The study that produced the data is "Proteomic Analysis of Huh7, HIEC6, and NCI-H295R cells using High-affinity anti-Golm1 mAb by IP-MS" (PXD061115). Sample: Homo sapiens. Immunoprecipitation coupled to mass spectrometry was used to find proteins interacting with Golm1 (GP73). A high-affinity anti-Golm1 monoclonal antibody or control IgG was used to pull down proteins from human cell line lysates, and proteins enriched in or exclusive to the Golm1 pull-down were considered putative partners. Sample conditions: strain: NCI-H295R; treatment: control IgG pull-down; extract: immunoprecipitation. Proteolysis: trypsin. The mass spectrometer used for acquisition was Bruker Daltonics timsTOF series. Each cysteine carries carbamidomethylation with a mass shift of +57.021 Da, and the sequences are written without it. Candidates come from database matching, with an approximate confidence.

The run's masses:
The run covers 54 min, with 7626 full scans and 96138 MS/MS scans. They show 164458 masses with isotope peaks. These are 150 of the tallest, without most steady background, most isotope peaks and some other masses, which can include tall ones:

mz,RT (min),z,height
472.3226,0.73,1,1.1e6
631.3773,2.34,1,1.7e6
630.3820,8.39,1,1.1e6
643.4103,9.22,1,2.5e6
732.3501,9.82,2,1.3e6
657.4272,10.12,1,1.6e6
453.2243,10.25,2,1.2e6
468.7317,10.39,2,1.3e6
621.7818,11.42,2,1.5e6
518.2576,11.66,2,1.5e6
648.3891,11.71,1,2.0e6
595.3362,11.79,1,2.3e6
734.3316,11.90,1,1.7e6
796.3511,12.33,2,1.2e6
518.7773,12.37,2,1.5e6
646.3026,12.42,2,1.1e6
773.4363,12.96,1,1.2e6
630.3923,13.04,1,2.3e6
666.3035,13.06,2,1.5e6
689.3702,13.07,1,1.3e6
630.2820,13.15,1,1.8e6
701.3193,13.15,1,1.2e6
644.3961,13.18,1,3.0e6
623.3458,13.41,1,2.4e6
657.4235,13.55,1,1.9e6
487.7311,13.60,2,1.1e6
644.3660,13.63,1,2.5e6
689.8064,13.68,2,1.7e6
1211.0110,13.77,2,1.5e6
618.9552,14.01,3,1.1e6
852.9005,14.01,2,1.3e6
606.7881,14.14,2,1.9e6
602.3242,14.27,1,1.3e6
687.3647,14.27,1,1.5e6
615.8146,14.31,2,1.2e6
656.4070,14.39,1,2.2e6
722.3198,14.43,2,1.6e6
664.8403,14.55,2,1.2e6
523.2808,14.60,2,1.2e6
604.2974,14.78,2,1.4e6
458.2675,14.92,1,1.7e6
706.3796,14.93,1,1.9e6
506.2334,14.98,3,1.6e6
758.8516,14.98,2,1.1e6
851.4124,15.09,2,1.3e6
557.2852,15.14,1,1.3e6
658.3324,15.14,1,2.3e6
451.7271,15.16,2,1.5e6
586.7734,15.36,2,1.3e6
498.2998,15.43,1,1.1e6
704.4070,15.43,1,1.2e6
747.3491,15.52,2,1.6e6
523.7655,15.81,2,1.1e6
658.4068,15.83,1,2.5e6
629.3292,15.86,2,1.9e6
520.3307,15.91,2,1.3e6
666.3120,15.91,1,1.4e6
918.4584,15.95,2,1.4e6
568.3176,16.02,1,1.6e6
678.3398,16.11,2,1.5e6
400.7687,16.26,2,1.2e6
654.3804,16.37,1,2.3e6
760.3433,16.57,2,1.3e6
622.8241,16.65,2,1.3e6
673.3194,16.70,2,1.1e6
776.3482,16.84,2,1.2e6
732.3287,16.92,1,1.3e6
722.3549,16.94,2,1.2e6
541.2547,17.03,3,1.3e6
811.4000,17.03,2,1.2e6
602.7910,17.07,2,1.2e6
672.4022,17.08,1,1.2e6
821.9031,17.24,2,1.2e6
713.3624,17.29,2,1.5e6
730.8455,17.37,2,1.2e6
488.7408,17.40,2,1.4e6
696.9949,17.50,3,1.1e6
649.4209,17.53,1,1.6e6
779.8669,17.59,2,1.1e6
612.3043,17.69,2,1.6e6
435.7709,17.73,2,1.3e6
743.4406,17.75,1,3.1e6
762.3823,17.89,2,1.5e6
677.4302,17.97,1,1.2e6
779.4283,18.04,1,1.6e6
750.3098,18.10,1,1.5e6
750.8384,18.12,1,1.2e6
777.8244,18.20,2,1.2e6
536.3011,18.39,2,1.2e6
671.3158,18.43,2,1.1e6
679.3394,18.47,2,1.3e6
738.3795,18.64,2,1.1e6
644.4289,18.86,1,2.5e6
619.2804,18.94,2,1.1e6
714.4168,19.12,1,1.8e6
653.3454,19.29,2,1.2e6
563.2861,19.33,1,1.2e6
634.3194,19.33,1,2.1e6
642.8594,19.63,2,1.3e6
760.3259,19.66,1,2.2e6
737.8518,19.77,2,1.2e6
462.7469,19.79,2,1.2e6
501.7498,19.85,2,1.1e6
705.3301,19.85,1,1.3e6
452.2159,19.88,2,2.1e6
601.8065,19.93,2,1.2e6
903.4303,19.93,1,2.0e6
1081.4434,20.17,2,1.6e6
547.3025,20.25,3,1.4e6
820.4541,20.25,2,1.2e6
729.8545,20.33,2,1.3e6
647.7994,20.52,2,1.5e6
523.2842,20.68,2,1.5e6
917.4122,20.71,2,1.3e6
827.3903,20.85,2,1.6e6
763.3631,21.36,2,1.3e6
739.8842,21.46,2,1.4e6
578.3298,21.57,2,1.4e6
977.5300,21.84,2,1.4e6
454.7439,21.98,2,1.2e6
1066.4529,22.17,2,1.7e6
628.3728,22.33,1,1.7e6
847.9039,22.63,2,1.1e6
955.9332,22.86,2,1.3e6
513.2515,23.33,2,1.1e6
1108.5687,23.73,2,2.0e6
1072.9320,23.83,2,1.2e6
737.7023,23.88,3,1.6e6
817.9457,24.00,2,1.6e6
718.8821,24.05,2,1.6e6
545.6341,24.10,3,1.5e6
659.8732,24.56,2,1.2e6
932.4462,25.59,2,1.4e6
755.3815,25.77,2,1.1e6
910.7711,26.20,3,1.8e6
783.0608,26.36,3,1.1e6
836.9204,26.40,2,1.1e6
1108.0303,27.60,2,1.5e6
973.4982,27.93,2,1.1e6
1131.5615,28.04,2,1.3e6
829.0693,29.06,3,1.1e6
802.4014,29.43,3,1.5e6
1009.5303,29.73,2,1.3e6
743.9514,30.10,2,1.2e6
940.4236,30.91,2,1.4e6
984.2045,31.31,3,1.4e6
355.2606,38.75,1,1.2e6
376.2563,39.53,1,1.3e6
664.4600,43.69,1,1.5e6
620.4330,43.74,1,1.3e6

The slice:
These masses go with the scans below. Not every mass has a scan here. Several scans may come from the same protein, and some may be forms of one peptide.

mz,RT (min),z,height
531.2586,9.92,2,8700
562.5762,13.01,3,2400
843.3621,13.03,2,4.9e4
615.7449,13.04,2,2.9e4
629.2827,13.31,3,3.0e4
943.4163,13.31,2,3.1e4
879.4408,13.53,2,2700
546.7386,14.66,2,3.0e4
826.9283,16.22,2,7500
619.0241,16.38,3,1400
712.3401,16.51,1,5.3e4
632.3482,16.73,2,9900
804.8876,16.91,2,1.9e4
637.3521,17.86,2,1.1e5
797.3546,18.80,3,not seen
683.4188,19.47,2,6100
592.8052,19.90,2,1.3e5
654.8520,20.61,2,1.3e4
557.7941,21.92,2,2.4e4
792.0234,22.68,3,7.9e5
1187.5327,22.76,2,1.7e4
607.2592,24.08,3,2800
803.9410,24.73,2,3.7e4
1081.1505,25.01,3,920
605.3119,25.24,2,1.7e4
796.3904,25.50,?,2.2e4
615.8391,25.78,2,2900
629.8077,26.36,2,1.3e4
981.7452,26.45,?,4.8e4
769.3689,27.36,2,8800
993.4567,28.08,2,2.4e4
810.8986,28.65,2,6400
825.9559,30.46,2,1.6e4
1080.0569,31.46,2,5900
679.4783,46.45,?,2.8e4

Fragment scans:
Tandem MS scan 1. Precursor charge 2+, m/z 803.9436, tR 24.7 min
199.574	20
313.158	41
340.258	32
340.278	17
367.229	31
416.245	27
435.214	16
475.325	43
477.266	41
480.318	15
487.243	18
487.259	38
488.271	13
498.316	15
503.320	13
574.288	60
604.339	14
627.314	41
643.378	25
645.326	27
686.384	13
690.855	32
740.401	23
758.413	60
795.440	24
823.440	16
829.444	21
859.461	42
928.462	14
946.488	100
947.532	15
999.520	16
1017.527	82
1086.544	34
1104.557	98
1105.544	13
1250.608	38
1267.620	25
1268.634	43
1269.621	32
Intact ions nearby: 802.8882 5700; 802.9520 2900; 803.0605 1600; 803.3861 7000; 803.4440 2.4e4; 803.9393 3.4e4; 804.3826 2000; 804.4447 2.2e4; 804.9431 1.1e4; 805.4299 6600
Annotated peaks:
m/z 313.16: y3-H2O
m/z 340.26: b3
m/z 475.33: a4
m/z 477.27: LIYS internal
m/z 487.26: y5
m/z 503.32: b4
m/z 574.29: y6
m/z 627.31: y7-H2O
m/z 643.38: b6-H2O
m/z 645.33: y7
m/z 690.86: y14(2+)
m/z 740.40: y8-H2O
m/z 758.41: y8
m/z 859.46: y9
m/z 946.49: y10
m/z 999.52: y11-H2O
m/z 1017.53: y11
m/z 1086.54: y12-H2O
m/z 1104.56: y12
m/z 1267.62: y13
Proposed sequence: LLIYSASTLASGVS[Dehydrated]SR
Confidence: possible, 40%
Alternatives: LLIYSASTLASGVSS[Dehydrated]R - possible, 40%

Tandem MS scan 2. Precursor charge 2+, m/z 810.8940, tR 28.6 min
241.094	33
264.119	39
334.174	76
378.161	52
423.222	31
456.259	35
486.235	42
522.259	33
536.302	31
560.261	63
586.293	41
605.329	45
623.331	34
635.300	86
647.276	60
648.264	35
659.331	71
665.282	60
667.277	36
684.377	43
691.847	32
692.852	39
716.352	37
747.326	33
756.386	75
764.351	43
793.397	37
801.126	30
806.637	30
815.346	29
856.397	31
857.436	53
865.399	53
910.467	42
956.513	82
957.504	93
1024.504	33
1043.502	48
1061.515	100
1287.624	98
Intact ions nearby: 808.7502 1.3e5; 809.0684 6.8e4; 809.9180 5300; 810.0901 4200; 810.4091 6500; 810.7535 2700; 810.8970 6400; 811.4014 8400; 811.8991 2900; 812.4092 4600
Annotated peaks:
m/z 264.12: y3
m/z 334.17: b3
m/z 378.16: y4
m/z 423.22: PEPV internal
m/z 560.26: b5
m/z 647.28: y6-H2O
m/z 648.26: y6-NH3
m/z 665.28: y6
m/z 747.33: y7-NH3
m/z 756.39: b7
m/z 764.35: y7
m/z 857.44: b8
m/z 865.40: y8
m/z 956.51: b9
m/z 1043.50: y10-H2O
m/z 1061.52: y10
m/z 1287.62: y12
Proposed sequence: GYLPEPVTVTWNSGT
Confidence: confident, 99%

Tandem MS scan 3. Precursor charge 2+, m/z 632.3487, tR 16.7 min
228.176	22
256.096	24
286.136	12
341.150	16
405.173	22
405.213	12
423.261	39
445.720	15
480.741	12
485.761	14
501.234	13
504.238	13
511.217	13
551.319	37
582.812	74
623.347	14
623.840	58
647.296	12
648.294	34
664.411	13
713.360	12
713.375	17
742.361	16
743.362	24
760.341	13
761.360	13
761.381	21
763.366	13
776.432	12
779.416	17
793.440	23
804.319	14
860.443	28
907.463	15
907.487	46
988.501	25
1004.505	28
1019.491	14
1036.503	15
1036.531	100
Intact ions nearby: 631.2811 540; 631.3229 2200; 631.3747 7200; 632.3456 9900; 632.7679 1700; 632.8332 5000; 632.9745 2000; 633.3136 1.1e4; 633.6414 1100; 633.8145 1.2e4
Annotated peaks:
m/z 405.21: LQY internal
m/z 423.26: y3
m/z 501.23: KENE internal
m/z 551.32: y4
m/z 582.81: y9(2+)
m/z 623.35: p-H2O(2+)
m/z 623.84: p-NH3(2+)
m/z 664.41: y5
m/z 713.38: b6
m/z 793.44: y6
m/z 907.49: y7
m/z 1004.51: b8
m/z 1019.49: y8-NH3
m/z 1036.53: y8
Proposed sequence: VKENELQYLK
Confidence: confident, 99%

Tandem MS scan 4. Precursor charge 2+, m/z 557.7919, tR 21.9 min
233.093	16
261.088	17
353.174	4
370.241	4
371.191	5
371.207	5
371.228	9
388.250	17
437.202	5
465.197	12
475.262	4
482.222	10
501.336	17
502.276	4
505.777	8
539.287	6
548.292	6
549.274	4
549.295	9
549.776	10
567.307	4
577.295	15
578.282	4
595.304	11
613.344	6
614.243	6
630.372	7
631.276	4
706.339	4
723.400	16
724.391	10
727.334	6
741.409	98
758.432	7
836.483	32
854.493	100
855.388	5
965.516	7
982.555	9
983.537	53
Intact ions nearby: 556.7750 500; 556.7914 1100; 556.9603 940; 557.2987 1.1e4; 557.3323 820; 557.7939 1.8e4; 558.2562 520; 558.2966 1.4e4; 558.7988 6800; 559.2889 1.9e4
Annotated peaks:
m/z 233.09: a2
m/z 261.09: b2
m/z 370.24: y3-H2O
m/z 371.19: EIQ internal
m/z 371.21: y6(2+)
m/z 371.23: y3-NH3
m/z 388.25: y3
m/z 482.22: Q[Ammonia-loss]EIQ internal
m/z 501.34: y4
m/z 549.27: p-NH3(2+)
m/z 613.34: y5-NH3
m/z 614.24: b5
m/z 630.37: y5
m/z 723.40: y6-H2O
m/z 724.39: y6-NH3
m/z 727.33: b6
m/z 741.41: y6
m/z 836.48: y7-H2O
m/z 854.49: y7
m/z 855.39: b7
m/z 965.52: y8-H2O
m/z 983.54: y8
Proposed sequence: MELQ[Ammonia-loss]EIQLK
Confidence: likely, 70%
Alternatives: MEIQ[Ammonia-loss]EIQLK - unlikely, 5%

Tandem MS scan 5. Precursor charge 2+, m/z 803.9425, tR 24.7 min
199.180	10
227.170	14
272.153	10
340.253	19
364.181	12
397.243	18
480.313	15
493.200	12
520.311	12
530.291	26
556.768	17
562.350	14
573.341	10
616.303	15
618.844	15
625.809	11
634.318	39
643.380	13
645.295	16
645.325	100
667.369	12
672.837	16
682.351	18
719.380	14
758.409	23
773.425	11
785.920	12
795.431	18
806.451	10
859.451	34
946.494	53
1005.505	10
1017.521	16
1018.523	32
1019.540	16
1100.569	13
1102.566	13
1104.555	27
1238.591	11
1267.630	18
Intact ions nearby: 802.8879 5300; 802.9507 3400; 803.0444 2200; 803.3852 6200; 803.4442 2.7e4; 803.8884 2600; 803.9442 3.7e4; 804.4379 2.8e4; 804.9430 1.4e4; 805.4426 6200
Annotated peaks:
m/z 199.18: a2
m/z 227.17: b2
m/z 340.25: b3
m/z 364.18: IYS internal
m/z 625.81: y13-NH3(2+)
m/z 634.32: y13(2+)
m/z 643.38: b6-H2O
m/z 645.33: y7
m/z 682.35: y14-NH3(2+)
m/z 758.41: y8
m/z 795.43: p-NH3(2+)
m/z 859.45: y9
m/z 946.49: y10
m/z 1017.52: y11
m/z 1104.56: y12
m/z 1267.63: y13
Proposed sequence: LLIYSASTLAS[Dehydrated]GVSSR
Confidence: unlikely, 15%
Alternatives: LLIYSASTLASGVS[Dehydrated]SR - unlikely, 15%; LLIYSASTLASGVSS[Dehydrated]R - unlikely, 10%

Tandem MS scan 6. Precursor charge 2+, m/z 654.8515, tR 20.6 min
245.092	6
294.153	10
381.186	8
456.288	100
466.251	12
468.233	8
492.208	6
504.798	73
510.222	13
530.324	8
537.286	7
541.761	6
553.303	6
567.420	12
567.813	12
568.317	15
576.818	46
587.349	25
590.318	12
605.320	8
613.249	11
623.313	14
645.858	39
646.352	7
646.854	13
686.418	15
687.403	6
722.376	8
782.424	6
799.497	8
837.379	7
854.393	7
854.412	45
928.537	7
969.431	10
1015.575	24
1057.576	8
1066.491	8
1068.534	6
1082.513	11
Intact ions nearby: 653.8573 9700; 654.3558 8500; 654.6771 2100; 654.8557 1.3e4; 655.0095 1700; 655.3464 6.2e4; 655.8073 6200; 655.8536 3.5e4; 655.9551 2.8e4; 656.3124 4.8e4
Annotated peaks:
m/z 294.15: y2
m/z 492.21: y4-H2O
m/z 510.22: y4
m/z 568.32: b5-H2O
m/z 623.31: y5
m/z 722.38: y6
Proposed sequence: FVIPEVLSEM[Oxidation]K via the M+1 peak
Confidence: possible, 50%

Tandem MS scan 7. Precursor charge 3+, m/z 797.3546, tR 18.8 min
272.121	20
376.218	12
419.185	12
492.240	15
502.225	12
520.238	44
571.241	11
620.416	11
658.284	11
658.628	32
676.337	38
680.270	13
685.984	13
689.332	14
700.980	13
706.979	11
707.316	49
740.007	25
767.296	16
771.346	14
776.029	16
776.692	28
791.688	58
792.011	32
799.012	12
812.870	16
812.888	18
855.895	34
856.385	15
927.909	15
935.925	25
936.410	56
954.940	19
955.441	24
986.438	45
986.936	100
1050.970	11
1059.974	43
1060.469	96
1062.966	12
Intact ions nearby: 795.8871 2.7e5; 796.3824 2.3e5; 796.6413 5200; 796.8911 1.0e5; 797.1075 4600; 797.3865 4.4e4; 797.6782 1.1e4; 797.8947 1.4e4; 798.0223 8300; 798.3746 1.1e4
Annotated peaks:
m/z 272.12: b3
m/z 376.22: y3
m/z 419.19: b4
m/z 492.24: a5
m/z 502.23: b5-H2O
m/z 520.24: b5
m/z 676.34: y5
m/z 680.27: b6
m/z 689.33: y11(2+)
m/z 706.98: y17(3+)
m/z 740.01: y18(3+)
m/z 767.30: b7
m/z 791.69: p-NH3(3+)
m/z 855.90: y14(2+)
m/z 935.93: y15(2+)
m/z 986.44: y16(2+)
m/z 986.94: y16(2+) M+1
m/z 1050.97: y17-H2O(2+)
m/z 1059.97: y17(2+)
m/z 1060.47: y17(2+) M+1
Proposed sequence: GDVFTCSVM[Oxidation]HEALHNHYTQK
Confidence: probable, 90%

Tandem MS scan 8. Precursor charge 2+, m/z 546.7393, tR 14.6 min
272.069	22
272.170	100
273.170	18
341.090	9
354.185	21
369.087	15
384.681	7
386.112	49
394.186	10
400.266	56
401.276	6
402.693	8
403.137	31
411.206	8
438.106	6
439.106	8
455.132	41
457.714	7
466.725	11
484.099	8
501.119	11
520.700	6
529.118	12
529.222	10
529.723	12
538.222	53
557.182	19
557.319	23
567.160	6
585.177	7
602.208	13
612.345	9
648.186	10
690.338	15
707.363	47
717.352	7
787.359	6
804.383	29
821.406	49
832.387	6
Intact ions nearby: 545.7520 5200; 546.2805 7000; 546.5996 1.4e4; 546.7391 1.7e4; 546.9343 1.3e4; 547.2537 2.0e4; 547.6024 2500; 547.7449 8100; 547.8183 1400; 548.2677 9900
Annotated peaks:
m/z 272.07: b2
m/z 272.17: y2
m/z 354.19: y5(2+)
m/z 369.09: b3-NH3
m/z 386.11: b3
m/z 400.27: y3
m/z 402.69: y6-NH3(2+)
m/z 411.21: y6(2+)
m/z 466.73: y7(2+)
m/z 529.12: b4-NH3
m/z 538.22: p-NH3(2+)
m/z 690.34: y5-NH3
m/z 707.36: y5
m/z 804.38: y6-NH3
m/z 821.41: y6
Proposed sequence: CQ[Ammonia-loss]NCFKPR
Confidence: likely, 70%

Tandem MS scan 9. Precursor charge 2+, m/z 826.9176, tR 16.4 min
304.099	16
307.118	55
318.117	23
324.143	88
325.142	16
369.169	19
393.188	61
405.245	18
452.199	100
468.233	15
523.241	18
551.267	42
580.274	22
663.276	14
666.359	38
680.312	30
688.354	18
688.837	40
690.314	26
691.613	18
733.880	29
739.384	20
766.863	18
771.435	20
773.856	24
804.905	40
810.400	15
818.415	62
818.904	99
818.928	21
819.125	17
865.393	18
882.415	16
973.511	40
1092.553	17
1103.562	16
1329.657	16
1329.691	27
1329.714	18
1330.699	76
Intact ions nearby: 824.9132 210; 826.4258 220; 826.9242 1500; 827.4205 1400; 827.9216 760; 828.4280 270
Annotated peaks:
m/z 324.14: b2
m/z 452.20: b3
m/z 551.27: b4
m/z 663.28: b5-NH3
m/z 680.31: b5
m/z 733.88: y12(2+)
m/z 771.44: y6
m/z 818.42: p-NH3(2+)
m/z 865.39: b7-NH3
m/z 882.42: b7
m/z 1092.55: b9
m/z 1329.69: y11
Proposed sequence: WHQVETTPLREEK
Confidence: confident, 99%

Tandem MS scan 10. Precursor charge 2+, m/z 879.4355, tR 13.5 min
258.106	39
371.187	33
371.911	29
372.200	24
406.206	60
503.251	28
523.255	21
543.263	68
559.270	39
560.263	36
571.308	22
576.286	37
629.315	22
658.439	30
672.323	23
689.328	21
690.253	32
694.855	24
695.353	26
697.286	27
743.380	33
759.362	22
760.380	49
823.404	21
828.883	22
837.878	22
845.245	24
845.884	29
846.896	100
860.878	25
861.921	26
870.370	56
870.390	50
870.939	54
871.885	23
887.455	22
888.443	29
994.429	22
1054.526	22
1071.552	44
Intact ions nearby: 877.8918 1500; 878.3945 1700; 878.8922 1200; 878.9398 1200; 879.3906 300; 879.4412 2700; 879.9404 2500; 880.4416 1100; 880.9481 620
Annotated peaks:
m/z 371.19: b3
m/z 406.21: y4
m/z 543.26: y5
m/z 559.27: b5
m/z 743.38: y7
m/z 870.94: p-NH3(2+)
m/z 887.46: b8
m/z 1054.53: y10-NH3
m/z 1071.55: y10
Proposed sequence: LQESTQTVQSLHGSSR
Confidence: probable, 90%

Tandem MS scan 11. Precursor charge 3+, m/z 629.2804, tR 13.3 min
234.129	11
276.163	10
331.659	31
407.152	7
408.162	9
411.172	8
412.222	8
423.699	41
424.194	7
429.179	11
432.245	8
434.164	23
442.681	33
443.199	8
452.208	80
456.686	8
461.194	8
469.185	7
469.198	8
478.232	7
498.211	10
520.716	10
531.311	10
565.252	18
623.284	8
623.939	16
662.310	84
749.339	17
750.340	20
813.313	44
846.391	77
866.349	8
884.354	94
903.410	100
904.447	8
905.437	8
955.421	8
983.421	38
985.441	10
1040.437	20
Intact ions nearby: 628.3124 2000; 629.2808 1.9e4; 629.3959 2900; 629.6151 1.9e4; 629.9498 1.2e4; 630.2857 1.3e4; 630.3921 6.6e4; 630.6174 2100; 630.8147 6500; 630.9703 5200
Annotated peaks:
m/z 276.16: y2
m/z 331.66: y6(2+)
m/z 423.70: y8(2+)
m/z 434.16: b8-NH3(2+)
m/z 442.68: b8(2+)
m/z 443.20: y9-H2O(2+)
m/z 452.21: y9(2+)
m/z 461.19: y4-NH3
m/z 469.19: b4
m/z 478.23: y4
m/z 565.25: y5
m/z 623.28: p-H2O(3+)
m/z 662.31: y6
m/z 749.34: y7
m/z 813.31: b7
m/z 846.39: y8
m/z 866.35: b8-H2O
m/z 884.35: b8
m/z 903.41: y9
m/z 955.42: a9
m/z 983.42: b9
m/z 985.44: y10-NH3
m/z 1040.44: b10
Proposed sequence: AEHMETNAVGPSPSSDTR
Confidence: confident, 99%

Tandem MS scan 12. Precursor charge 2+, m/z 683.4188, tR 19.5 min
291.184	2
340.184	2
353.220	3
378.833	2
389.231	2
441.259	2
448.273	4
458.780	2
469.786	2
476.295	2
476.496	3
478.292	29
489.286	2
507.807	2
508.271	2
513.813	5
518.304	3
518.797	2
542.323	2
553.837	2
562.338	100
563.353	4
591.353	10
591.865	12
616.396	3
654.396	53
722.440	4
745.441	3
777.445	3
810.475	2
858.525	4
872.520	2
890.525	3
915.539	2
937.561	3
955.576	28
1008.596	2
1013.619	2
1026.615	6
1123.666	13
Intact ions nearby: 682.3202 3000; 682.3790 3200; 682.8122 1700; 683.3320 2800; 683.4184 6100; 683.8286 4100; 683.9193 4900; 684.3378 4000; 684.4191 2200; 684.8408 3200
Annotated peaks:
m/z 563.35: b6
Proposed sequence: LPPAALLYRPVR
Confidence: possible, 40%

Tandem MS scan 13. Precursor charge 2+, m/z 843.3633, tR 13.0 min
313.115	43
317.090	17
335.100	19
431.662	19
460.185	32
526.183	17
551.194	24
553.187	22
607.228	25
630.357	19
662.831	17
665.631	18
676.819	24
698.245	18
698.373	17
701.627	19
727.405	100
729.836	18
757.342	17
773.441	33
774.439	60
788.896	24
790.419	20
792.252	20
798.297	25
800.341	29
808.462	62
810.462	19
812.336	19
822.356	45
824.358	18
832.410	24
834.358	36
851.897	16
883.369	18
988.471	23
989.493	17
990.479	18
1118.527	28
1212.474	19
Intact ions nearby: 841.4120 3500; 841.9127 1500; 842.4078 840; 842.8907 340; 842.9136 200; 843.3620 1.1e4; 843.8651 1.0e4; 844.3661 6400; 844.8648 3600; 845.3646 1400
Annotated peaks:
m/z 317.09: b3-H2O
m/z 335.10: b3
m/z 551.19: b5-H2O
m/z 630.36: y5
m/z 698.25: b6
m/z 727.41: y6
m/z 834.36: p-H2O(2+)
m/z 988.47: y8
m/z 1212.47: b10
Proposed sequence: SSCSFETCPRPTEK
Confidence: probable, 90%

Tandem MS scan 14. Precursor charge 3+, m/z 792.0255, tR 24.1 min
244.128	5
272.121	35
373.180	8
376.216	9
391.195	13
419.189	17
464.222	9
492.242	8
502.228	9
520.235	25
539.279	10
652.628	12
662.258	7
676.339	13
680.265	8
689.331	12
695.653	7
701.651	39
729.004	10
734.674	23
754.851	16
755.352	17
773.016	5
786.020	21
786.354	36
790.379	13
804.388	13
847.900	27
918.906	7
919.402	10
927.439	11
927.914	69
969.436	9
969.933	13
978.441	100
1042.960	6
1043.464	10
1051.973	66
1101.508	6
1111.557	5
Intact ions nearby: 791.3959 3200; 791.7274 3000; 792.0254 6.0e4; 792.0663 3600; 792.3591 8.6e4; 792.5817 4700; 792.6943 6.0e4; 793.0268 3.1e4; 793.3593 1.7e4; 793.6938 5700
Against scan 7, this peptide measures about 15.99 Da lighter. Shared peaks include scan 7's b3, b4, b5, b6, y3, y5 and y11(2+). Moved by the same mass, divided by the ion's charge: that scan's y14(2+) to 847.90, y15(2+) to 927.91, y16(2+) to 978.44, y17(2+) to 1051.97, y17(3+) to 701.65.
Annotated peaks:
m/z 244.13: a3
m/z 272.12: b3
m/z 376.22: y3
m/z 391.20: a4
m/z 419.19: b4
m/z 464.22: y7(2+)
m/z 492.24: a5
m/z 502.23: b5-H2O
m/z 520.24: b5
m/z 539.28: y4
m/z 662.26: b6-H2O
m/z 676.34: y5
m/z 680.27: b6
m/z 689.33: y11(2+)
m/z 701.65: y17(3+)
m/z 734.67: y18(3+)
m/z 754.85: y12(2+)
m/z 755.35: y12(2+) M+1
m/z 773.02: y19(3+)
m/z 786.02: p-H2O(3+)
m/z 786.35: p-NH3(3+)
m/z 790.38: y6
m/z 804.39: y13(2+)
m/z 847.90: y14(2+)
m/z 918.91: y15-H2O(2+)
m/z 919.40: y15-NH3(2+)
m/z 927.44: y7
m/z 927.91: y15(2+)
m/z 969.44: y16-H2O(2+)
m/z 969.93: y16-NH3(2+)
m/z 978.44: y16(2+)
m/z 1042.96: y17-H2O(2+)
m/z 1043.46: y17-NH3(2+)
m/z 1051.97: y17(2+)
m/z 1101.51: y18(2+)
m/z 1111.56: y9
Proposed sequence: GDVFTCSVMHEALHNHYTQK
Confidence: confident, 99%

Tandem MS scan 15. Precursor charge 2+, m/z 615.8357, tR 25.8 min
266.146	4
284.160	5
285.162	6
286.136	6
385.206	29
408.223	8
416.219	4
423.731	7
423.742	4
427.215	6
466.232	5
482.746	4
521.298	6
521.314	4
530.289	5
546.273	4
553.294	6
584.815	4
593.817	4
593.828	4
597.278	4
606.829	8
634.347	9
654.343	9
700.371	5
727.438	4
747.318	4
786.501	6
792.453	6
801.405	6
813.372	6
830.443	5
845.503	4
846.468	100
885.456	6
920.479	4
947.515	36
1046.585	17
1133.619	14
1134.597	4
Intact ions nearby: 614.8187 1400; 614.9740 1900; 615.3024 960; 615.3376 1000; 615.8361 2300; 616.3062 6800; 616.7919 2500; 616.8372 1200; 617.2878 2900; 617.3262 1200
Annotated peaks:
m/z 266.15: b3-H2O
m/z 284.16: b3
m/z 385.21: b4
m/z 408.22: y3
m/z 423.74: y7(2+)
m/z 427.22: TPDL internal
m/z 521.31: y4
m/z 553.29: PDLLN internal
m/z 597.28: b6
m/z 606.83: p-H2O(2+)
m/z 846.47: y7
m/z 920.48: b9-NH3
m/z 947.52: y8
m/z 1046.59: y9
m/z 1133.62: y10
Proposed sequence: PSVTPDLLNFK
Confidence: confident, 99%

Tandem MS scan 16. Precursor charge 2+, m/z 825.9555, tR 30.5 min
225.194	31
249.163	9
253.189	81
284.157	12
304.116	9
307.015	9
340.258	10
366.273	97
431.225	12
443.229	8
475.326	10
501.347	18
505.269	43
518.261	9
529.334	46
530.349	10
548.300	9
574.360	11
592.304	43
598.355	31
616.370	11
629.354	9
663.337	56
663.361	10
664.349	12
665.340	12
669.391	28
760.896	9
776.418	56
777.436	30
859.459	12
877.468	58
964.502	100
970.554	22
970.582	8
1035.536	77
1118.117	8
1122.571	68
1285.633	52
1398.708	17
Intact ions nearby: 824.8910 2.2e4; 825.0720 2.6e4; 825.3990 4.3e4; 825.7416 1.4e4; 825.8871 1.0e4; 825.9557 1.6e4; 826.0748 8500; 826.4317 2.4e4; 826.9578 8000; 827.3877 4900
Annotated peaks:
m/z 225.19: a2
m/z 253.19: b2
m/z 366.27: b3
m/z 431.23: y4-NH3
m/z 505.27: y5
m/z 529.33: b4
m/z 592.30: y6
m/z 598.36: b5-H2O
m/z 616.37: b5
m/z 663.34: y7
m/z 669.39: b6-H2O
m/z 776.42: y8
m/z 859.46: y9-H2O
m/z 877.47: y9
m/z 964.50: y10
m/z 970.55: b9-H2O
m/z 1035.54: y11
m/z 1122.57: y12
m/z 1285.63: y13
m/z 1398.71: y14
Proposed sequence: [Delta:H(2)C(2)]-LLIYSASTLASGVSSR
Confidence: probable, 85%

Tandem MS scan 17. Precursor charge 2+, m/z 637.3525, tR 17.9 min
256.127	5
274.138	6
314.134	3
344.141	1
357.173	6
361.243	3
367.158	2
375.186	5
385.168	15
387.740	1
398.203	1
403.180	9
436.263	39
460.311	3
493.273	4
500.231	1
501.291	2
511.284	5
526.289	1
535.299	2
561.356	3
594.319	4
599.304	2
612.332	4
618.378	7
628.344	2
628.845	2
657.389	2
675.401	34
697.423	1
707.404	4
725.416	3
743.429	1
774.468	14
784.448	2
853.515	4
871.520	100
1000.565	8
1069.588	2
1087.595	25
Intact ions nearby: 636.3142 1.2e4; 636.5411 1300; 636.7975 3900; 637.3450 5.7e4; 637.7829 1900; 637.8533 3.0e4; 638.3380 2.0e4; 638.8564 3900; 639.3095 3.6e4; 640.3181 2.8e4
Annotated peaks:
m/z 256.13: b3-H2O
m/z 274.14: b3
m/z 314.13: SEP internal
m/z 361.24: y3
m/z 375.19: a4
m/z 385.17: b4-H2O
m/z 387.74: y8(2+)
m/z 403.18: b4
m/z 436.26: y9(2+)
m/z 460.31: y4
m/z 500.23: b5
m/z 511.28: PVGGTV internal
m/z 535.30: y11-H2O(2+)
m/z 561.36: y5
m/z 599.30: b6
m/z 618.38: y6
m/z 628.34: p-H2O(2+)
m/z 628.85: p-H2O(2+) M+1
m/z 657.39: y7-H2O
m/z 675.40: y7
m/z 774.47: y8
m/z 853.52: y9-H2O
m/z 871.52: y9
m/z 1000.57: y10
m/z 1069.59: y11-H2O
m/z 1087.60: y11
Proposed sequence: SVSEPVGGTVTIK
Confidence: confident, 99%

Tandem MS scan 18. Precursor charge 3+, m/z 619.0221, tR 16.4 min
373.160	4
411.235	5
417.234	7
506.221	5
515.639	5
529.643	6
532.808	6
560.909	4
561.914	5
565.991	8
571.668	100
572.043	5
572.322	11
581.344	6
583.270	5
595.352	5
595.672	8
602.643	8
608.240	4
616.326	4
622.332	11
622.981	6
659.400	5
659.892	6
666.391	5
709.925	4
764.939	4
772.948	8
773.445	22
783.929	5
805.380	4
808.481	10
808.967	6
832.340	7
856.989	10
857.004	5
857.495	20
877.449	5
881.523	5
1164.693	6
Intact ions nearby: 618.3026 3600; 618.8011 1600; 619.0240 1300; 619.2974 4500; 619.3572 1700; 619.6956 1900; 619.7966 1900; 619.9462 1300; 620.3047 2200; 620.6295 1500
Annotated peaks:
m/z 532.81: y10(2+)
m/z 571.67: y16(3+)
m/z 581.34: y11(2+)
m/z 595.35: y17(3+)
m/z 622.33: b13(2+)
m/z 659.40: y12(2+)
m/z 772.95: y14(2+)
m/z 773.45: b8-H2O
m/z 808.48: y15(2+)
m/z 857.00: y16(2+)
Proposed sequence: AAPAQVRPPSPGNIRPVK
Confidence: probable, 90%

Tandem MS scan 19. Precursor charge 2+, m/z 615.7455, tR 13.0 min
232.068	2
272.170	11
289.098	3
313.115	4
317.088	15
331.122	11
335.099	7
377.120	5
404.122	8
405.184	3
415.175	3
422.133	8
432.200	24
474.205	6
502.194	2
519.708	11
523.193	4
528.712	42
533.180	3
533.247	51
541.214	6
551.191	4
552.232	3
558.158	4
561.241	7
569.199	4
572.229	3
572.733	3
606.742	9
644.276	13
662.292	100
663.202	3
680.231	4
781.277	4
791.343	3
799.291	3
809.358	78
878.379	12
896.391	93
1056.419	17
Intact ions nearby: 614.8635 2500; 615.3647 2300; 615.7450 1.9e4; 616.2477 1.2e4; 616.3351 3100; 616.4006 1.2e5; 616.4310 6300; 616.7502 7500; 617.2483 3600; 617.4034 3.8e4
Against scan 13, this peptide measures about 455.24 Da lighter. Recurring here: scan 13's b3. Moved by the same mass: scan 13's y6 to 272.17 (y2 here), y8 to 533.25 (y4 here).
Annotated peaks:
m/z 272.17: y2
m/z 317.09: b3-H2O
m/z 335.10: b3
m/z 404.12: b4-H2O
m/z 405.18: y6(2+)
m/z 415.18: y3-NH3
m/z 422.13: b4
m/z 432.20: y3
m/z 519.71: y8-H2O(2+)
m/z 528.71: y8(2+)
m/z 533.25: y4
m/z 551.19: b5-H2O
m/z 569.20: b5
m/z 572.23: y9(2+)
m/z 572.73: y9(2+) M+1
m/z 606.74: p-H2O(2+)
m/z 644.28: y5-H2O
m/z 662.29: y5
m/z 680.23: b6-H2O
m/z 781.28: b7-H2O
m/z 791.34: y6-H2O
m/z 799.29: b7
m/z 809.36: y6
m/z 878.38: y7-H2O
m/z 896.39: y7
m/z 1056.42: y8
Proposed sequence: SSCSFETCPR
Confidence: confident, 99%

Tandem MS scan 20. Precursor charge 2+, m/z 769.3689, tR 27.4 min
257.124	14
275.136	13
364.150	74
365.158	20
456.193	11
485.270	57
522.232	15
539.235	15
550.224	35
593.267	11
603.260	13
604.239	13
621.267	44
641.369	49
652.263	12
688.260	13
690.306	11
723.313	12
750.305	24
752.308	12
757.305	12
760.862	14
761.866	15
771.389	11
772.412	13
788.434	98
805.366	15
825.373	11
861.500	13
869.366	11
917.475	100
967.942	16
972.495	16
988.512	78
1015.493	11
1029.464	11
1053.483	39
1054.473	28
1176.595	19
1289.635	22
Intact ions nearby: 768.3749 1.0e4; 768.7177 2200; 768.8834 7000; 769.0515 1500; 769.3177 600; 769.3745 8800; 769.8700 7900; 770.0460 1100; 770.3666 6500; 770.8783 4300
Annotated peaks:
m/z 257.12: y2-H2O
m/z 275.14: y2
m/z 364.15: b3
m/z 485.27: y4
m/z 522.23: a4
m/z 550.22: b4
m/z 593.27: a5
m/z 603.26: b5-H2O
m/z 621.27: b5
m/z 641.37: y5
m/z 750.31: b6
m/z 760.86: p-NH3(2+)
m/z 788.43: y6
m/z 917.48: y7
m/z 988.51: y8
m/z 1053.48: b8
m/z 1289.64: y10
Proposed sequence: TFDWAEFRPIQQ
Confidence: confident, 99%

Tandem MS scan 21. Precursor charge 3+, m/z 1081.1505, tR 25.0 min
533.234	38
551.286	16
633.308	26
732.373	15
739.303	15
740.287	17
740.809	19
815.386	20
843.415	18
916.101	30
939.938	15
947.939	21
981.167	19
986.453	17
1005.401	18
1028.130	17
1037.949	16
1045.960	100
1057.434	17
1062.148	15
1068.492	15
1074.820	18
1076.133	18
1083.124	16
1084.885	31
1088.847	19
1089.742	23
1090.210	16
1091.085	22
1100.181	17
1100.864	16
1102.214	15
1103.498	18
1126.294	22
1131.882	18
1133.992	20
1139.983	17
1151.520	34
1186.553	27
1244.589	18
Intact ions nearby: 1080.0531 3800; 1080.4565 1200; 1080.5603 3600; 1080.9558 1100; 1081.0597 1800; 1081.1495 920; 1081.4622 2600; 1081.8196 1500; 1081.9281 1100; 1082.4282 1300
Annotated peaks:
m/z 533.23: y5
m/z 739.30: b6
m/z 740.81: y13(2+)
m/z 1045.96: y19(2+)
m/z 1151.52: b10
Proposed sequence: YALDEM[Oxidation]PTTLPQGTINMNQCTDVVDGEGR
Confidence: possible, 60%

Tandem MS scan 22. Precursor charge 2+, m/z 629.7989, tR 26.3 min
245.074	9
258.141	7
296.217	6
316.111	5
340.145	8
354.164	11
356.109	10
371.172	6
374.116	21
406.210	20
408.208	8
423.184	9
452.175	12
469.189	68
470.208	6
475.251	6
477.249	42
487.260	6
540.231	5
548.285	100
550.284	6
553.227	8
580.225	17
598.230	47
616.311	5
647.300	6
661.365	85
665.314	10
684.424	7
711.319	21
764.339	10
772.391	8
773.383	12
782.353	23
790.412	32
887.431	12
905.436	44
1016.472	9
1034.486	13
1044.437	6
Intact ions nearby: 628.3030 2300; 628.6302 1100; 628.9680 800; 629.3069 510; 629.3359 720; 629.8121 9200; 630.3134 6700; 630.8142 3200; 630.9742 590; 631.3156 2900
Annotated peaks:
m/z 245.07: ED internal
m/z 258.14: y2-NH3
m/z 354.16: b3
m/z 356.11: EDE-H2O internal
m/z 374.12: EDE internal
m/z 406.21: y3
m/z 452.18: b4-NH3
m/z 469.19: b4
m/z 477.25: y4
m/z 548.29: y5
m/z 580.23: b5-H2O
m/z 598.23: b5
m/z 661.37: y6
m/z 711.32: b6
m/z 764.34: b7-H2O
m/z 772.39: y7-H2O
m/z 773.38: y7-NH3
m/z 782.35: b7
m/z 790.41: y7
m/z 887.43: y8-H2O
m/z 905.44: y8
m/z 1016.47: y9-H2O
m/z 1034.49: y9
Proposed sequence: [Gln->pyro-Glu]-QLEDELAAMQK
Confidence: confident, 99%

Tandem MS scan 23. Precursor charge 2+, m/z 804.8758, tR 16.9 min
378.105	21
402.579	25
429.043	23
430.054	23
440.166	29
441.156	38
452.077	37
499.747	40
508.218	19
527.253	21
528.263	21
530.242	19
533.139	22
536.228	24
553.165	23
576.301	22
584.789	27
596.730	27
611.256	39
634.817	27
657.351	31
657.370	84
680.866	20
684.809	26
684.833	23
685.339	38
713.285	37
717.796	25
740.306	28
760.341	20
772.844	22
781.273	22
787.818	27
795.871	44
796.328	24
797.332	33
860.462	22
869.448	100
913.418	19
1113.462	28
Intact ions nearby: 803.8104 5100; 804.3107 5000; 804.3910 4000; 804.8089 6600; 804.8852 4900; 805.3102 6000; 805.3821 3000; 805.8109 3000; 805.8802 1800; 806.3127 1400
Annotated peaks:
m/z 441.16: b4
m/z 499.75: y8(2+)
m/z 528.26: y9(2+)
m/z 536.23: b5-H2O
m/z 611.26: b6
m/z 657.37: y5
m/z 684.83: y12(2+)
m/z 685.34: y12(2+) M+1
m/z 740.31: b7
m/z 795.87: p-H2O(2+)
m/z 869.45: y7
Proposed sequence: [Gln->pyro-Glu]-QEAELGEPDPEQKR
Confidence: probable, 90%

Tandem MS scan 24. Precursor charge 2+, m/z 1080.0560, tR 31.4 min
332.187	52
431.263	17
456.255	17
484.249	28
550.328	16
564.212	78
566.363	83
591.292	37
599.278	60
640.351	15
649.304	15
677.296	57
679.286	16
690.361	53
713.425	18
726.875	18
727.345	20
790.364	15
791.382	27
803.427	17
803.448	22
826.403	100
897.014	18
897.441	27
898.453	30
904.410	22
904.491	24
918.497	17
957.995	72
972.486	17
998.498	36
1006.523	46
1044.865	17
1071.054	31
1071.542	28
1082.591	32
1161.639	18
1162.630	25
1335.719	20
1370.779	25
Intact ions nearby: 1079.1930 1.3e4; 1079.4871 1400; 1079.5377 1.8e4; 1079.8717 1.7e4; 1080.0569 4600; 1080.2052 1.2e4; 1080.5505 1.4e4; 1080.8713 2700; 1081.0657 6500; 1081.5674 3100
Annotated peaks:
m/z 332.19: y3
m/z 431.26: y4
m/z 484.25: b5
m/z 591.29: y5
m/z 599.28: b6
m/z 690.36: y6
m/z 727.35: b7
m/z 803.45: y7
m/z 826.40: b8
m/z 897.44: b9
m/z 898.45: b9 M+1
m/z 904.49: y8
m/z 958.00: y19(2+)
m/z 998.50: b10
m/z 1006.52: y20(2+)
m/z 1071.05: p-H2O(2+)
m/z 1071.54: p-NH3(2+)
m/z 1161.64: y11
Proposed sequence: FPPAADQVATGTVTIVCVANK
Confidence: confident, 99%

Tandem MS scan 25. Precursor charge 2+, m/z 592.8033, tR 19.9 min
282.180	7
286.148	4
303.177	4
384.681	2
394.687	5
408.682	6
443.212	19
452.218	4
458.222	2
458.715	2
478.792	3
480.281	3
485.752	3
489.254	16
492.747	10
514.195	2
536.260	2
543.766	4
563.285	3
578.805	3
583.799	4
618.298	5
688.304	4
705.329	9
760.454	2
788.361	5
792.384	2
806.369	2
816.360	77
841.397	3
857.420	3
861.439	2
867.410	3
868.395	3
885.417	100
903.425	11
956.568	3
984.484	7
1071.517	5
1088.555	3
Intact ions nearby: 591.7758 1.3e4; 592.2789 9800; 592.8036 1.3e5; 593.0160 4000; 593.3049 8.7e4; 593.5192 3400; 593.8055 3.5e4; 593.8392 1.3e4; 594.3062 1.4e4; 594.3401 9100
Annotated peaks: -
Proposed sequence: no peptide assigned

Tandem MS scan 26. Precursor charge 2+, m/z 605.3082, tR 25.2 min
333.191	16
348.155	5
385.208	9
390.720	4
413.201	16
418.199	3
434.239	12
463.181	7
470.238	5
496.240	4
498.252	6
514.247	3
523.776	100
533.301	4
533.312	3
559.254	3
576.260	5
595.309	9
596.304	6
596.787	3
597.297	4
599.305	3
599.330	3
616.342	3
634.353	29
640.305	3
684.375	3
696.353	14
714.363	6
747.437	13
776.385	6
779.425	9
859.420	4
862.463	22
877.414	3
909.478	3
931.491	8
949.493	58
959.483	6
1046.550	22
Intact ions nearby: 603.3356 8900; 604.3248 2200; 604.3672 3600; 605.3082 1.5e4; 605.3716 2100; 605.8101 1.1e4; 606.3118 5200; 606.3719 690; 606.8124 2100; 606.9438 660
Annotated peaks:
m/z 333.19: y2
m/z 348.16: b3
m/z 413.20: PSDI internal
m/z 434.24: y3
m/z 463.18: b4
m/z 514.25: PSDIT internal
m/z 523.78: y9(2+)
m/z 533.31: y4
m/z 576.26: b5
m/z 596.30: p-H2O(2+)
m/z 616.34: y5-H2O
m/z 634.35: y5
m/z 747.44: y6
m/z 776.39: b7
m/z 859.42: b8-H2O
m/z 862.46: y7
m/z 931.49: y8-H2O
m/z 949.49: y8
m/z 1046.55: y9
Proposed sequence: YPSDITVTWK
Confidence: confident, 99%

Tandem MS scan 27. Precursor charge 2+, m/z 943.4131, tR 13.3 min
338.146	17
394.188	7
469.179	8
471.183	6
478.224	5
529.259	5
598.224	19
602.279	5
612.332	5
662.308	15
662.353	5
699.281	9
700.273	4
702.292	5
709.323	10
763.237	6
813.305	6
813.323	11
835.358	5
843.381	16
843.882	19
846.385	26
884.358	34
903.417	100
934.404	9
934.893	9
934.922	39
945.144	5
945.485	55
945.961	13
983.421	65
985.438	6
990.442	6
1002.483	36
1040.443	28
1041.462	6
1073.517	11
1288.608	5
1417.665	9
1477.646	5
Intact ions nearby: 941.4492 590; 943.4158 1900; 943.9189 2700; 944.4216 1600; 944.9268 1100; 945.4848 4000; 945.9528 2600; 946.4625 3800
Same neutral mass as scan 11, in a different charge state and at about the same time. The peaks in common include scan 11's b7, b8, b9, b10, y4, y6, y8 and y9.
Annotated peaks:
m/z 338.15: b3
m/z 469.18: b4
m/z 478.22: y4
m/z 598.22: b5
m/z 662.31: y6
m/z 699.28: b6
m/z 709.32: y14(2+)
m/z 813.32: b7
m/z 843.38: y16(2+)
m/z 843.88: y16(2+) M+1
m/z 846.39: y8
m/z 884.36: b8
m/z 903.42: y9
m/z 934.40: p-H2O(2+)
m/z 934.92: p-NH3(2+)
m/z 983.42: b9
m/z 1002.48: y10
m/z 1040.44: b10
m/z 1073.52: y11
m/z 1288.61: y13
m/z 1417.67: y14
m/z 1477.65: b15-H2O
Proposed sequence: AEHMETNAVGPSPSSDTR
Confidence: confident, 99%

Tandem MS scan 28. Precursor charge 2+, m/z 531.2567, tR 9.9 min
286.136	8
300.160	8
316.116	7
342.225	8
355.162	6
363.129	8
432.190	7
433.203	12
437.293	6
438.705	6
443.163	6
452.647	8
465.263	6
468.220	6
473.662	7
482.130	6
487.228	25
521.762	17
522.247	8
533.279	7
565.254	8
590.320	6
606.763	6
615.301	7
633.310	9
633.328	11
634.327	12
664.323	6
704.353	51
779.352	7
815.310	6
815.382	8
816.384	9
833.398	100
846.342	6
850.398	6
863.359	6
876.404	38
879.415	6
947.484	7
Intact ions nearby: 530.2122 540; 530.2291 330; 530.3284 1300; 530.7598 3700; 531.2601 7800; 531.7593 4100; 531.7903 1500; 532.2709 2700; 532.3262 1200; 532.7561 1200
Annotated peaks:
m/z 433.20: y3
m/z 522.25: p-H2O(2+)
m/z 615.30: y5-H2O
m/z 633.33: y5
m/z 704.35: y6
m/z 815.38: y7-H2O
m/z 816.38: y7-NH3
m/z 833.40: y7
Proposed sequence: VEEATVEER
Confidence: likely, 80%

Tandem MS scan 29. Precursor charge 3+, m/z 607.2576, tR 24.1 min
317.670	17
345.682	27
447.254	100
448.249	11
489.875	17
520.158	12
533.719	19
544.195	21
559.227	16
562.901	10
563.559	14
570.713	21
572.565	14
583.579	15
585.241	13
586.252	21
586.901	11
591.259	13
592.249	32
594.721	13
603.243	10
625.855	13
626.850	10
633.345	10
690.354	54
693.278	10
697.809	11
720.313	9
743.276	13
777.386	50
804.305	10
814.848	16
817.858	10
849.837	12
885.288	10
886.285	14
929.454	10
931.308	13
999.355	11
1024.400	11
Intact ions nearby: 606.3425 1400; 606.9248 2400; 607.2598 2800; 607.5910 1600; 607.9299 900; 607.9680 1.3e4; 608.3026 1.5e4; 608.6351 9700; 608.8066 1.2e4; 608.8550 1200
Annotated peaks: -
Proposed sequence: not identified

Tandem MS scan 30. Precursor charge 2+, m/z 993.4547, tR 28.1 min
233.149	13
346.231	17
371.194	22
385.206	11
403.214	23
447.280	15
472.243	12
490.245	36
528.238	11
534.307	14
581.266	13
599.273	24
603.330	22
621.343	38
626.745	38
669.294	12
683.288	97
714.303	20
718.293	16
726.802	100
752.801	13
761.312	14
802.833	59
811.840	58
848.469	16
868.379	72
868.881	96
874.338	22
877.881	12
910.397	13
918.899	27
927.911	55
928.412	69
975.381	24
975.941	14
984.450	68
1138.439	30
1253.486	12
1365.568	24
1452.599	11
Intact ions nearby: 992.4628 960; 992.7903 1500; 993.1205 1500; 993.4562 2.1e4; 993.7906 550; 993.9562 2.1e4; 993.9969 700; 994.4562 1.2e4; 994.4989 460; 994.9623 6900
Annotated peaks:
m/z 233.15: y2
m/z 346.23: y3
m/z 403.21: STLT internal
m/z 447.28: y4
m/z 528.24: b5
m/z 534.31: y5
m/z 581.27: b6-H2O
m/z 599.27: b6
m/z 603.33: y6-H2O
m/z 621.34: y6
m/z 714.30: b7
m/z 848.47: y8
m/z 874.34: b8
m/z 975.38: b9
m/z 984.45: p-H2O(2+)
m/z 1138.44: b10
m/z 1365.57: b12
m/z 1452.60: b13
Proposed sequence: TPQNSADCTYNLSSTLTL
Confidence: confident, 99%

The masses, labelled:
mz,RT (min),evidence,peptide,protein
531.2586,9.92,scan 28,VEEATVEER (uncertain),"MAP7, if the peptide is right"
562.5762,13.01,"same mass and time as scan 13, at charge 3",SSCSFETCPRPTEK,MPRIP
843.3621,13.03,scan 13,SSCSFETCPRPTEK,MPRIP
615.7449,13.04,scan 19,SSCSFETCPR,MPRIP
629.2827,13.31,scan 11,AEHMETNAVGPSPSSDTR,MPRIP
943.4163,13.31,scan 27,AEHMETNAVGPSPSSDTR,MPRIP
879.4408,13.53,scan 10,LQESTQTVQSLHGSSR,CDC42BPB
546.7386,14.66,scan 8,CQ[Ammonia-loss]NCFKPR (uncertain),"MPRIP, if the peptide is right"
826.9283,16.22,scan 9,WHQVETTPLREEK,MPRIP
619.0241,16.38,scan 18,AAPAQVRPPSPGNIRPVK,MAP7
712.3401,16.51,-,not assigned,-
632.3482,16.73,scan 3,VKENELQYLK,TRIOBP
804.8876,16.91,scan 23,[Gln->pyro-Glu]-QEAELGEPDPEQKR,MPRIP
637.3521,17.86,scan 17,SVSEPVGGTVTIK,-
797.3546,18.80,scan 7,GDVFTCSVM[Oxidation]HEALHNHYTQK,-
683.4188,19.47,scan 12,LPPAALLYRPVR (only a guess),"FAM120A, if the peptide is right"
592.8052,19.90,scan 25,not assigned,-
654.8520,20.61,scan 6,FVIPEVLSEM[Oxidation]K via the M+1 peak (uncertain),-
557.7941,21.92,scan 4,MELQ[Ammonia-loss]EIQLK (uncertain),"TPM3 (or a close relative), if the peptide is right"
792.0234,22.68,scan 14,GDVFTCSVMHEALHNHYTQK,-
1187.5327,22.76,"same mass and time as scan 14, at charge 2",GDVFTCSVMHEALHNHYTQK,-
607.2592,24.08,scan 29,not assigned,-
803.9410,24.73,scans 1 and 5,LLIYSASTLASGVS[Dehydrated]SR (site uncertain),-
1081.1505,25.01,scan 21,YALDEM[Oxidation]PTTLPQGTINMNQCTDVVDGEGR (uncertain),"MPRIP, if the peptide is right"
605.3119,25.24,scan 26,YPSDITVTWK,-
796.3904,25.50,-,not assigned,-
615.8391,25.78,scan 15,PSVTPDLLNFK,MPRIP
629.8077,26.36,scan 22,[Gln->pyro-Glu]-QLEDELAAMQK,TPM3
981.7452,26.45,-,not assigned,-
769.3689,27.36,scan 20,TFDWAEFRPIQQ,MPRIP
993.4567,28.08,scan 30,TPQNSADCTYNLSSTLTL,-
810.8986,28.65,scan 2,GYLPEPVTVTWNSGT,-
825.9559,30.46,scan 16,[Delta:H(2)C(2)]-LLIYSASTLASGVSSR,-
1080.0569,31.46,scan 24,FPPAADQVATGTVTIVCVANK,-
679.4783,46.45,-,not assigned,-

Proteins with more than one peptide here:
- Scans 9, 11, 13, 15, 19, 20, 23 and 27: 7 peptides of Myosin phosphatase Rho-interacting protein (MPRIP, Q6WCQ1). These scans cover residues 315-332, 380-390, 501-528, 542-553 and 640-652 of its 1025 residues. Scans 8 and 21 may belong here too.